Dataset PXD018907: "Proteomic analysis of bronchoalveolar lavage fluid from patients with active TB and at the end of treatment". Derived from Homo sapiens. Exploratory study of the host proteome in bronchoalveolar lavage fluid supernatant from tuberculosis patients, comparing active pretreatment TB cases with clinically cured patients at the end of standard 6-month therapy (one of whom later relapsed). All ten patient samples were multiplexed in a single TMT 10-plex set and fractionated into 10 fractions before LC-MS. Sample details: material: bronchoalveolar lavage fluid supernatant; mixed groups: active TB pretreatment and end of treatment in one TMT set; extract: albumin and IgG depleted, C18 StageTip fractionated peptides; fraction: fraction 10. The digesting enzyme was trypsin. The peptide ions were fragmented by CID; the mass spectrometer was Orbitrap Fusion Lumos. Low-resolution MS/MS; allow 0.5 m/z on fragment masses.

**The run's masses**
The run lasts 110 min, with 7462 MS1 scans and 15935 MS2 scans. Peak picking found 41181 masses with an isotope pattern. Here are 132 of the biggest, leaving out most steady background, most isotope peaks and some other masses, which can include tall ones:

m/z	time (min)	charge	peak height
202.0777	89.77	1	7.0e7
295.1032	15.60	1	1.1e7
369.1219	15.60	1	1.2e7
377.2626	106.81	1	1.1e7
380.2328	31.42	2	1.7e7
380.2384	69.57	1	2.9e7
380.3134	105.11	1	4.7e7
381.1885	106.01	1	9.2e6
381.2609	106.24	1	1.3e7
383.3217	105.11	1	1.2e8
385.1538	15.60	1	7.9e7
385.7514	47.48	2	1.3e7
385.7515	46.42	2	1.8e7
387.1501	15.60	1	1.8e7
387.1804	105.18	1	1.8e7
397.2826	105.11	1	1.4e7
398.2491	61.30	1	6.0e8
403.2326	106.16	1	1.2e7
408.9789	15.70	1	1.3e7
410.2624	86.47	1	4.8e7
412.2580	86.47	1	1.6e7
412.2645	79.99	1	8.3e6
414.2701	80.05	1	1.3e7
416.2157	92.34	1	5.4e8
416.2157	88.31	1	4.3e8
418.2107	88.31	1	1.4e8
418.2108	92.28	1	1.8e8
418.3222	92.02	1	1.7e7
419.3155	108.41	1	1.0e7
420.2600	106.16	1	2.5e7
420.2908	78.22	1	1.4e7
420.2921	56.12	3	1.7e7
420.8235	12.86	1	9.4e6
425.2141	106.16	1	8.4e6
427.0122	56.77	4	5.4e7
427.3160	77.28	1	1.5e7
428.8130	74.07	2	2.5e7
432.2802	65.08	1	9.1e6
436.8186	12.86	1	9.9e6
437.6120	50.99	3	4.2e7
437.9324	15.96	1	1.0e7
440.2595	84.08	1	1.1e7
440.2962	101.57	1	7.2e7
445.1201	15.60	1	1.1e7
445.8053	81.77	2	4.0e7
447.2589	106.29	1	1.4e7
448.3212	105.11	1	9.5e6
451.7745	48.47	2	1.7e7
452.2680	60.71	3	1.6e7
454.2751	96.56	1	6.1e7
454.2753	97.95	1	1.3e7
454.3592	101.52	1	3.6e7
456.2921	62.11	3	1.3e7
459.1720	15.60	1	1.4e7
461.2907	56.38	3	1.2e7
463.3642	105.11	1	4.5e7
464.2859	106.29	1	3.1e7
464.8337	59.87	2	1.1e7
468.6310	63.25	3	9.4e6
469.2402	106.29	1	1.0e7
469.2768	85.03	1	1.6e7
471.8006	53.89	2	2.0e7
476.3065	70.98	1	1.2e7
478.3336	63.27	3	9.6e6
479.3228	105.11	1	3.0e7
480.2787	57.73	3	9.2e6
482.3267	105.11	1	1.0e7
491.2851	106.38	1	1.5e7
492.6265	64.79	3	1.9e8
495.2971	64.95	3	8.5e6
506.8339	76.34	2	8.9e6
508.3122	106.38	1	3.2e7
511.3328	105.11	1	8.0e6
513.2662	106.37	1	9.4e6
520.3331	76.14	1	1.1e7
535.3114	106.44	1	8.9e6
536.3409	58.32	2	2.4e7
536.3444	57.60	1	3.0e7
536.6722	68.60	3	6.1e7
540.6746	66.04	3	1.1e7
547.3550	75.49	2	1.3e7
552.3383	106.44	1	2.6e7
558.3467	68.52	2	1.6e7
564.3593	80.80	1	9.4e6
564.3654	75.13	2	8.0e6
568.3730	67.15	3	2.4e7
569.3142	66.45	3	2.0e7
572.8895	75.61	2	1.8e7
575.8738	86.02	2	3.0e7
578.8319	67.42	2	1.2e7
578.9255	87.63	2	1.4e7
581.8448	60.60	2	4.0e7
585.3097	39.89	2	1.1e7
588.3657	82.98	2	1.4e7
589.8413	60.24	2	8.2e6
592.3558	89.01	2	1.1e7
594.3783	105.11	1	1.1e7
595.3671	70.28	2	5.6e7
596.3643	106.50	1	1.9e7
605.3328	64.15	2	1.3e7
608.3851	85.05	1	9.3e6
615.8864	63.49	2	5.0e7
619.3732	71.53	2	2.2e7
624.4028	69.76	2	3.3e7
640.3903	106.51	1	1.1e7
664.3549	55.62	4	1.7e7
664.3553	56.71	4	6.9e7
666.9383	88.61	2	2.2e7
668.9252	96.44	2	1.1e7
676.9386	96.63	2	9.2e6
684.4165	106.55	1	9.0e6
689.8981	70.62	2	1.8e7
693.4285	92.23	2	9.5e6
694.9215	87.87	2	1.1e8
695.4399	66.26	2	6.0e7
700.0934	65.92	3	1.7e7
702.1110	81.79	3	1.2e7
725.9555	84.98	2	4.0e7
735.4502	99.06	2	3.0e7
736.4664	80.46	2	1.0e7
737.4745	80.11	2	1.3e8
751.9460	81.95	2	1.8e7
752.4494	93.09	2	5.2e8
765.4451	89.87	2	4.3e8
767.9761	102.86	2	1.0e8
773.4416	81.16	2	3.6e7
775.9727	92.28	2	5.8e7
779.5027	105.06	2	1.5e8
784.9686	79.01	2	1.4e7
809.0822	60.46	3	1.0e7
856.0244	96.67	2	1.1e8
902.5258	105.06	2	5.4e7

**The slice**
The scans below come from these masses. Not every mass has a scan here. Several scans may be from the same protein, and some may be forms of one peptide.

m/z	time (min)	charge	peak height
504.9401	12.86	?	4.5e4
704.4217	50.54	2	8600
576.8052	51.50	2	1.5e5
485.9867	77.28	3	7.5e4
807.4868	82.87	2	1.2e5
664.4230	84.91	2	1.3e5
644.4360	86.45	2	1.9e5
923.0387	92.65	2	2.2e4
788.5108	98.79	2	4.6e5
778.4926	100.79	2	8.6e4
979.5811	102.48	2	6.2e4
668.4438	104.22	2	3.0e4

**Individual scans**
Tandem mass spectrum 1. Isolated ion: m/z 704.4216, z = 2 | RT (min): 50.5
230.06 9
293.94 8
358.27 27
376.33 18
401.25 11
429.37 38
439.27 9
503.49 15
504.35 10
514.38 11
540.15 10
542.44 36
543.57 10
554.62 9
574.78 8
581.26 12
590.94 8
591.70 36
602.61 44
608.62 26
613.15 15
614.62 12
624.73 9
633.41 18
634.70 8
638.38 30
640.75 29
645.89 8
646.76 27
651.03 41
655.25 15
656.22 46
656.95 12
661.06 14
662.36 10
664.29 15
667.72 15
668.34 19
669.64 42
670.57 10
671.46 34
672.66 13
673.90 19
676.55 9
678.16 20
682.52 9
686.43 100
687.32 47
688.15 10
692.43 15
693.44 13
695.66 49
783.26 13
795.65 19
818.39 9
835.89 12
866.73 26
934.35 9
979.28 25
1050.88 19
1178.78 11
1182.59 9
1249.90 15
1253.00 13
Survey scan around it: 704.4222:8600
Best candidate: (+229.16)-QIAQFSQK(+229.16)
Probability correct: 0.55
Close rivals: something unlisted, 0.45
Protein: Pyridine nucleotide-disulfide oxidoreductase domain-containing protein 2 (PYROXD2, Q8N2H3), if the peptide is right
Fragment matches: 358.27 -> b1+; 376.33 -> y1+; 514.38 -> a3+; 542.44 -> b3+; 543.57 -> b3+ iso1; 591.70 -> y3+; 695.66 -> p-H2O++; 866.73 -> y5+; 1050.88 -> y7+

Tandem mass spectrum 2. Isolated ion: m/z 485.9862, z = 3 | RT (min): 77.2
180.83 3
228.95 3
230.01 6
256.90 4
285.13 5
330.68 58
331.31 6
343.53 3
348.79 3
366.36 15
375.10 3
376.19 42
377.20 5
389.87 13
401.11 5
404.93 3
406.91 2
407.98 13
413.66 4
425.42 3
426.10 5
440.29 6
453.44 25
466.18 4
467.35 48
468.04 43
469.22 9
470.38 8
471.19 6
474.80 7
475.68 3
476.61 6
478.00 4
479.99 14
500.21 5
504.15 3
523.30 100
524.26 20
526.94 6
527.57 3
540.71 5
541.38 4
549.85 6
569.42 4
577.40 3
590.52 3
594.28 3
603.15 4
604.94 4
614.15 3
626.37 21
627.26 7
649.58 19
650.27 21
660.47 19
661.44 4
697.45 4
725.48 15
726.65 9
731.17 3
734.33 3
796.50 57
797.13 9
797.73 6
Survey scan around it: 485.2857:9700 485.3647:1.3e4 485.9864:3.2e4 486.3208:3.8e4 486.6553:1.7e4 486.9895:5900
Best candidate: (+229.16)-LLLGVAHFK(+229.16)
Probability correct: 0.99
Protein: Pigment epithelium-derived factor (SERPINF1, P36955)
Fragment matches: 330.68 -> y3++; 366.36 -> y4++; 376.19 -> y1+; 377.20 -> y1+ iso1; 389.87 -> b6-H2O++; 467.35 -> b7++; 479.99 -> p-H2O+++; 523.30 -> y2+; 524.26 -> y2+ iso1; 569.42 -> b3+; 626.37 -> b4+; 627.26 -> b4+ iso1; 660.47 -> y3+; 661.44 -> y3+ iso1; 725.48 -> b5+; 726.65 -> b5+ iso1; 796.50 -> b6+

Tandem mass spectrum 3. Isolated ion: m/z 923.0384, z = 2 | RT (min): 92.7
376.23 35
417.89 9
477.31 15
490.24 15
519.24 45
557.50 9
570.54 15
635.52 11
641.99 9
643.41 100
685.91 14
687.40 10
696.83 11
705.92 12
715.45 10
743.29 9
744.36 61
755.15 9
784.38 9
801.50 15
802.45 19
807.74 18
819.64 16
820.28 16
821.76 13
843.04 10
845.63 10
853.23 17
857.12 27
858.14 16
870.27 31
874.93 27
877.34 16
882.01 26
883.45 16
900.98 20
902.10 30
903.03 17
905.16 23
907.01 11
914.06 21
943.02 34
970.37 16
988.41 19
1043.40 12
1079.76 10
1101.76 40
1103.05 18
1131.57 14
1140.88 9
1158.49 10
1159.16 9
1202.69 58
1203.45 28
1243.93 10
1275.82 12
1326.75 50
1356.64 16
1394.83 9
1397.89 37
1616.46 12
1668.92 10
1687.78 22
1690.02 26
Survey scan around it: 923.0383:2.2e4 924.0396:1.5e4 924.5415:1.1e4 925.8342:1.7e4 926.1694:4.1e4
Best candidate: (+229.16)-SMAPVSWITPGLK(+229.16)
Probability correct: 0.99
Protein: Alpha-1B-glycoprotein (A1BG, P04217)
Fragment matches: 376.23 -> y1+; 519.24 -> b3+; 643.41 -> y4+; 687.40 -> a5+; 715.45 -> b5+; 744.36 -> y5+; 784.38 -> b6-H2O+; 802.45 -> b6+; 914.06 -> p-H2O++; 970.37 -> b7-H2O+; 988.41 -> b7+; 1043.40 -> y7+; 1101.76 -> b8+; 1202.69 -> b9+; 1326.75 -> y10+; 1356.64 -> b11+; 1397.89 -> y11+

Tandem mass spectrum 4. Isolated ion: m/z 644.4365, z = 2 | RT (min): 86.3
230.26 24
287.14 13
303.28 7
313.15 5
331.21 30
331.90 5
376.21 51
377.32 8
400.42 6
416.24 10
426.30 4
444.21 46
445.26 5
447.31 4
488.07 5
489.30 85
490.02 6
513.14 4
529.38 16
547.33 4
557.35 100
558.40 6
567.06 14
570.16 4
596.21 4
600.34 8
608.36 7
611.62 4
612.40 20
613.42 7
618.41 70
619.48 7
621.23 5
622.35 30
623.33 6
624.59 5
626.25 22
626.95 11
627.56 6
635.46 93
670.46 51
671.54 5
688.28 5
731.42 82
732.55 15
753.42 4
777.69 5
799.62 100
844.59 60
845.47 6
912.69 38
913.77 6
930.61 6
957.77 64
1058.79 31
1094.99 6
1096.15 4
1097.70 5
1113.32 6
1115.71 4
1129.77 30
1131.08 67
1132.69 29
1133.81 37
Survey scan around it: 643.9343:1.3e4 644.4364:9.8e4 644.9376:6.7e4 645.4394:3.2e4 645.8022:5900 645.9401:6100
Best candidate: (+229.16)-ITLLELK(+229.16)
Probability correct: 0.35
Close rivals: (+229.16)-LTLLQ(+0.98)LK(+229.16), 0.25; (+229.16)-TLLLQ(+0.98)LK(+229.16), 0.15; something unlisted, 0.25
Fragment matches (best match): 376.21 -> y1+; 377.32 -> y1+ iso1; 416.24 -> a2+; 426.30 -> b2-H2O+; 444.21 -> b2+; 445.26 -> b2+ iso1; 489.30 -> y2+; 529.38 -> a3+; 557.35 -> b3+; 558.40 -> b3+ iso1; 600.34 -> y3-H2O+; 618.41 -> y3+; 619.48 -> y3+ iso1; 635.46 -> p-H2O++; 670.46 -> b4+; 671.54 -> b4+ iso1; 731.42 -> y4+; 732.55 -> y4+ iso1; 799.62 -> b5+; 844.59 -> y5+; 845.47 -> y5+ iso1; 912.69 -> b6+; 913.77 -> b6+ iso1

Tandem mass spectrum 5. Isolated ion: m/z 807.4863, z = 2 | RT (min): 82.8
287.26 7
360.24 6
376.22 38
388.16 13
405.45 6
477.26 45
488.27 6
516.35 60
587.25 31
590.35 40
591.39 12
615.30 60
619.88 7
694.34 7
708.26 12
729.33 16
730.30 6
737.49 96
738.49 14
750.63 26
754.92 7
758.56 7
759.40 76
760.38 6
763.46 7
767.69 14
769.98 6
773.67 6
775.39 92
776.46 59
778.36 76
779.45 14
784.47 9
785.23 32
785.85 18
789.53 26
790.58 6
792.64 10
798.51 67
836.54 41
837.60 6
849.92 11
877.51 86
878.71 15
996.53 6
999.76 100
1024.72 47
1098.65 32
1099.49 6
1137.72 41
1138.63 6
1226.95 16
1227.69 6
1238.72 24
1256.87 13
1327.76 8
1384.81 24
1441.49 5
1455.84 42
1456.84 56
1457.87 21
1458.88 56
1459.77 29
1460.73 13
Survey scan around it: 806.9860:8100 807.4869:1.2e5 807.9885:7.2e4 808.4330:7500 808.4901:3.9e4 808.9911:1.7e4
Best candidate: (+229.16)-GTQVYVFLTK(+229.16)
Probability correct: 0.99
Protein: Hemopexin (HPX, P02790)
Fragment matches: 287.26 -> b1+; 360.24 -> a2+; 376.22 -> y1+; 388.16 -> b2+; 477.26 -> y2+; 488.27 -> a3+; 516.35 -> b3+; 590.35 -> y3+; 591.39 -> y3+ iso1; 615.30 -> b4+; 737.49 -> y4+; 738.49 -> y4+ iso1; 778.36 -> b5+; 779.45 -> b5+ iso1; 798.51 -> p-H2O++; 836.54 -> y5+; 837.60 -> y5+ iso1; 877.51 -> b6+; 996.53 -> a7+; 999.76 -> y6+; 1024.72 -> b7+; 1098.65 -> y7+; 1099.49 -> y7+ iso1; 1137.72 -> b8+; 1138.63 -> b8+ iso1; 1226.95 -> y8+; 1238.72 -> b9+; 1327.76 -> y9+

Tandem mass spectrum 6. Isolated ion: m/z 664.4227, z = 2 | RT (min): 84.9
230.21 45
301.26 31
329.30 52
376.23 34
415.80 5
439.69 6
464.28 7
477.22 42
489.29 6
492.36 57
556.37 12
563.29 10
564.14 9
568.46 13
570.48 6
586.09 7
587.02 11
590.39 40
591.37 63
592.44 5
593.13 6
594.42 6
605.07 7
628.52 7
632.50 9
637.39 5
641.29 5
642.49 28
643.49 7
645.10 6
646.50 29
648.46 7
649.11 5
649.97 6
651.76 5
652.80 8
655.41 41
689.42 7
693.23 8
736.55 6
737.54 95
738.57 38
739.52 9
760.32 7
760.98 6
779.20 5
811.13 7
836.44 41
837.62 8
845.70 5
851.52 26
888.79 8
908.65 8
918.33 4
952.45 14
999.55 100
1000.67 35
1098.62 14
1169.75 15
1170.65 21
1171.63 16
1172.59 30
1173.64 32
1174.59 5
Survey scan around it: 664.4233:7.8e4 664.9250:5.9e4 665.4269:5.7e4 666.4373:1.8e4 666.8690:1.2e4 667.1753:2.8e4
Relative to scan 5, this peptide measures about 286.13 Da lighter. Recurring here: scan 5's y1+, y2+, y3+, y4+, y5+ and y6+. Moved by the same mass: that scan's b4+ to 329.30 (b1+ here), b5+ to 492.36 (b2+ here), b6+ to 591.37 (b3+ here), b8+ to 851.52 (b5+ here), b9+ to 952.45 (b6+ here).
Best candidate: (+229.16)-VYVFLTK(+229.16)
Probability correct: 0.99
Protein: Hemopexin (HPX, P02790)
Fragment matches: 301.26 -> a1+; 329.30 -> b1+; 376.23 -> y1+; 464.28 -> a2+; 477.22 -> y2+; 492.36 -> b2+; 563.29 -> a3+; 590.39 -> y3+; 591.37 -> b3+; 592.44 -> b3+ iso1; 655.41 -> p-H2O++; 737.54 -> y4+; 738.57 -> y4+ iso1; 836.44 -> y5+; 837.62 -> y5+ iso1; 851.52 -> b5+; 952.45 -> b6+; 999.55 -> y6+; 1000.67 -> y6+ iso1

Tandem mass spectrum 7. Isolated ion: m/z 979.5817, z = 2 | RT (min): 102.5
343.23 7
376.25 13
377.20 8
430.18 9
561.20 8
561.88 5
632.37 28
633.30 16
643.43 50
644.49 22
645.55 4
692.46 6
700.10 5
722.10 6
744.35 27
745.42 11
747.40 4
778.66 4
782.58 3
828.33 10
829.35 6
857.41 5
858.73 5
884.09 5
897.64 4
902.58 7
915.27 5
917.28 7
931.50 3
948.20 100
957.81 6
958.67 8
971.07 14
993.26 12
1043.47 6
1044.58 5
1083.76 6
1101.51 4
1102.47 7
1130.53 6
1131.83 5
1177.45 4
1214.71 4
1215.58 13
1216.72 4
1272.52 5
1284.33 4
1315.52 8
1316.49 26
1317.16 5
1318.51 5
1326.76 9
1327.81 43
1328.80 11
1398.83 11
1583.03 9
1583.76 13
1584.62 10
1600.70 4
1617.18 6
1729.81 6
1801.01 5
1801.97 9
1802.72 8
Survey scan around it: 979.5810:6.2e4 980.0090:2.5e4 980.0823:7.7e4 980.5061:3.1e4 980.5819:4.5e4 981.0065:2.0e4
Compared with scan 3, this peptide measures about 113.09 Da heavier. Shared peaks include that scan's y1+, y4+, y5+, y7+ and y10+. Shifted by that mass: scan 3's b3+ to 632.37 (b4+ here), b5+ to 828.33 (b6+ here), b7+ to 1101.51 (b8+ here), b8+ to 1214.71 (b9+ here), b9+ to 1315.52 (b10+ here).
Best candidate: (+229.16)-LSMAPVSWITPGLK(+229.16)
Probability correct: 0.99
Protein: Alpha-1B-glycoprotein (A1BG, P04217)
Fragment matches: 343.23 -> b1+; 376.25 -> y1+; 430.18 -> b2+; 561.20 -> b3+; 632.37 -> b4+; 643.43 -> y4+; 644.49 -> y4+ iso1; 744.35 -> y5+; 745.42 -> y5+ iso1; 828.33 -> b6+; 829.35 -> b6+ iso1; 857.41 -> y6+; 897.64 -> b7-H2O+; 1043.47 -> y7+; 1044.58 -> y7+ iso1; 1101.51 -> b8+; 1130.53 -> y8+; 1214.71 -> b9+; 1315.52 -> b10+; 1326.76 -> y10+; 1583.03 -> b13+

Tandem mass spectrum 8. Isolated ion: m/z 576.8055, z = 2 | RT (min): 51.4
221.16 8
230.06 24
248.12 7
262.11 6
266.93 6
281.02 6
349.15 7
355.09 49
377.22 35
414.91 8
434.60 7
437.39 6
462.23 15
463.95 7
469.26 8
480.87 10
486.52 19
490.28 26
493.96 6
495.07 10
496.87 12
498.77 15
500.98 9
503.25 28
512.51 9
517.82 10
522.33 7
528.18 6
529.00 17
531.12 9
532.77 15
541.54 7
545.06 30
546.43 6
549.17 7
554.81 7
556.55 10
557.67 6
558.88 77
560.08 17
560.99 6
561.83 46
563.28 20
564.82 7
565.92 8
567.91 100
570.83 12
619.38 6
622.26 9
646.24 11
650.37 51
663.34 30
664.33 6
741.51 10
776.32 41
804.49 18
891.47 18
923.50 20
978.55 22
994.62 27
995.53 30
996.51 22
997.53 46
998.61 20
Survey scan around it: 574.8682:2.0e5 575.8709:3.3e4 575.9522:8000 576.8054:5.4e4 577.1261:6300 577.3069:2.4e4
Best candidate: (+229.16)-FIC(+57.02)PGSSR
Probability correct: 0.99
Protein: Hemopexin (HPX, P02790)
Fragment matches: 262.11 -> y2+; 349.15 -> y3+; 377.22 -> b1+; 490.28 -> b2+; 503.25 -> y5+; 567.91 -> p-H2O++; 646.24 -> y6-NH3+; 650.37 -> b3+; 663.34 -> y6+; 664.33 -> y6+ iso1; 776.32 -> y7+; 804.49 -> b5+; 891.47 -> b6+; 978.55 -> b7+

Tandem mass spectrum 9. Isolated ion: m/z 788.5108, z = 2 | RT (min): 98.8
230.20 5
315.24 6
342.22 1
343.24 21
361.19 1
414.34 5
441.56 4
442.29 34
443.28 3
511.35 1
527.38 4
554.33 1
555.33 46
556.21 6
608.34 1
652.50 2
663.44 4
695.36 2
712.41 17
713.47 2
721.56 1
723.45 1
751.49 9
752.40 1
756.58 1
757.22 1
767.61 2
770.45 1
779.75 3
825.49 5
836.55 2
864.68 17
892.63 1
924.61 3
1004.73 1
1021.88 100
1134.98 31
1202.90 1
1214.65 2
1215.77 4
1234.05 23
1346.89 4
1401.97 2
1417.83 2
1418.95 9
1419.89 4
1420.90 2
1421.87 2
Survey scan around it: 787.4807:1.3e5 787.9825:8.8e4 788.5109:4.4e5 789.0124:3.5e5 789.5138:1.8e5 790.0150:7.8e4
Best candidate: (+229.16)-LVLPVLPGALQAR
Probability correct: 0.99
Protein: Pulmonary surfactant-associated protein B (SFTPB, P07988)
Fragment matches: 315.24 -> a1+; 343.24 -> b1+; 414.34 -> a2+; 442.29 -> b2+; 443.28 -> b2+ iso1; 527.38 -> a3+; 555.33 -> b3+; 556.21 -> b3+ iso1; 652.50 -> b4+; 712.41 -> y7+; 713.47 -> y7+ iso1; 751.49 -> b5+; 752.40 -> b5+ iso1; 779.75 -> p-H2O++; 825.49 -> y8+; 864.68 -> b6+; 924.61 -> y9+; 1215.77 -> y12-H2O+

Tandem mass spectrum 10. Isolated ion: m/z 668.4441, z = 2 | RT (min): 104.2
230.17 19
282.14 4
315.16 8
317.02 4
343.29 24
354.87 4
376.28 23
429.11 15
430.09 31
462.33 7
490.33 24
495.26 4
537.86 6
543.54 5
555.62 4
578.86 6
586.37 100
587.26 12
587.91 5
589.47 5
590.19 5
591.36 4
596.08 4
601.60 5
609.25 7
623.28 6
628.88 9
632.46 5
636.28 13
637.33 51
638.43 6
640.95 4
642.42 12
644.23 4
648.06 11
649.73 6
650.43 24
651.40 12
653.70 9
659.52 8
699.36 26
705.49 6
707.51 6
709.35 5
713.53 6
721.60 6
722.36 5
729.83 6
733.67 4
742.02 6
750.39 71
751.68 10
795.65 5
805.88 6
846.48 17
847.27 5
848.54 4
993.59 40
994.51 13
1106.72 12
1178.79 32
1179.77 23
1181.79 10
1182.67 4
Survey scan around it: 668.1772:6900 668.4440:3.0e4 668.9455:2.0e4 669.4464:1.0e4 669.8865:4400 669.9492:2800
Best candidate: (+229.16)-IFFLPLK(+229.16)
Probability correct: 0.99
Protein: Pigment epithelium-derived factor (SERPINF1, P36955)
Fragment matches: 315.16 -> a1+; 343.29 -> b1+; 376.28 -> y1+; 462.33 -> a2+; 490.33 -> b2+; 586.37 -> y3+; 587.26 -> y3+ iso1; 637.33 -> b3+; 638.43 -> b3+ iso1; 659.52 -> p-H2O++; 699.36 -> y4+; 750.39 -> b4+; 846.48 -> y5+; 993.59 -> y6+; 994.51 -> y6+ iso1

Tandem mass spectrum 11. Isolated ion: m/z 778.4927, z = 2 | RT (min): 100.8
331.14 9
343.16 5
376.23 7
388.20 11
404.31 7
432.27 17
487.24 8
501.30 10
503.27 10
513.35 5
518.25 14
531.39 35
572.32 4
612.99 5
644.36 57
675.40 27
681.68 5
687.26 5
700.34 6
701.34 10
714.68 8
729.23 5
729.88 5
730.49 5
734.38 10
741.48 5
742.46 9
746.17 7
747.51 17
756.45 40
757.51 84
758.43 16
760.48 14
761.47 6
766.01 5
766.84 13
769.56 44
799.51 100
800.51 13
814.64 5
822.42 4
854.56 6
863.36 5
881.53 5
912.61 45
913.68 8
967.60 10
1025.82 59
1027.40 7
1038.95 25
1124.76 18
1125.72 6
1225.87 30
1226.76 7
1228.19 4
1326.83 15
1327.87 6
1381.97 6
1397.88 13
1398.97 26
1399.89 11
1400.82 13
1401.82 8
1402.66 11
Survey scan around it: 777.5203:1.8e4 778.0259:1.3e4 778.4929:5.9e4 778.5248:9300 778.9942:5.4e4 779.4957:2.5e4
Best candidate: (+229.16)-TTVILPLAPFVR
Probability correct: 0.99
Protein: Neural cell adhesion molecule L1-like protein (CHL1, O00533)
Fragment matches: 331.14 -> b1+; 432.27 -> b2+; 501.30 -> y4-NH3+; 503.27 -> a3+; 518.25 -> y4+; 531.39 -> b3+; 572.32 -> y5-NH3+; 644.36 -> b4+; 757.51 -> b5+; 758.43 -> b5+ iso1; 769.56 -> p-H2O++; 799.51 -> y7+; 800.51 -> y7+ iso1; 854.56 -> b6+; 912.61 -> y8+; 913.68 -> y8+ iso1; 967.60 -> b7+; 1025.82 -> y9+; 1124.76 -> y10+; 1125.72 -> y10+ iso1; 1225.87 -> y11+; 1226.76 -> y11+ iso1; 1381.97 -> b11+

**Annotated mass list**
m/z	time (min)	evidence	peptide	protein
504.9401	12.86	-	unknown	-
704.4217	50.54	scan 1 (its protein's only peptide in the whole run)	(+229.16)-QIAQFSQK(+229.16) (uncertain)	PYROXD2, if the peptide is right (rests on one peptide)
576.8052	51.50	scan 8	(+229.16)-FIC(+57.02)PGSSR	HPX
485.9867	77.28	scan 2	(+229.16)-LLLGVAHFK(+229.16)	SERPINF1
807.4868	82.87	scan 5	(+229.16)-GTQVYVFLTK(+229.16)	HPX
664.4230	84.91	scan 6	(+229.16)-VYVFLTK(+229.16)	HPX
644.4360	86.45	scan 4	(+229.16)-ITLLELK(+229.16) (only a guess)	-
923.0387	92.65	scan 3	(+229.16)-SMAPVSWITPGLK(+229.16)	A1BG
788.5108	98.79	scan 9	(+229.16)-LVLPVLPGALQAR	SFTPB
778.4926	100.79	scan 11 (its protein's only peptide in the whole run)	(+229.16)-TTVILPLAPFVR	CHL1 (rests on one peptide)
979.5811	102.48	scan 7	(+229.16)-LSMAPVSWITPGLK(+229.16)	A1BG
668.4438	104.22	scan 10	(+229.16)-IFFLPLK(+229.16)	SERPINF1

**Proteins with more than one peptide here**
- Scans 2 and 10: 2 peptides of Pigment epithelium-derived factor (SERPINF1, P36955). These scans cover residues 206-214 and 275-281 of its 418 residues.
- Scans 3 and 7: 2 peptides of Alpha-1B-glycoprotein (A1BG, P04217). These scans cover residues 121-134 of its 495 residues.
- Scans 5, 6 and 8: 3 peptides of Hemopexin (HPX, P02790). These scans cover residues 323-332 and 364-371 of its 462 residues.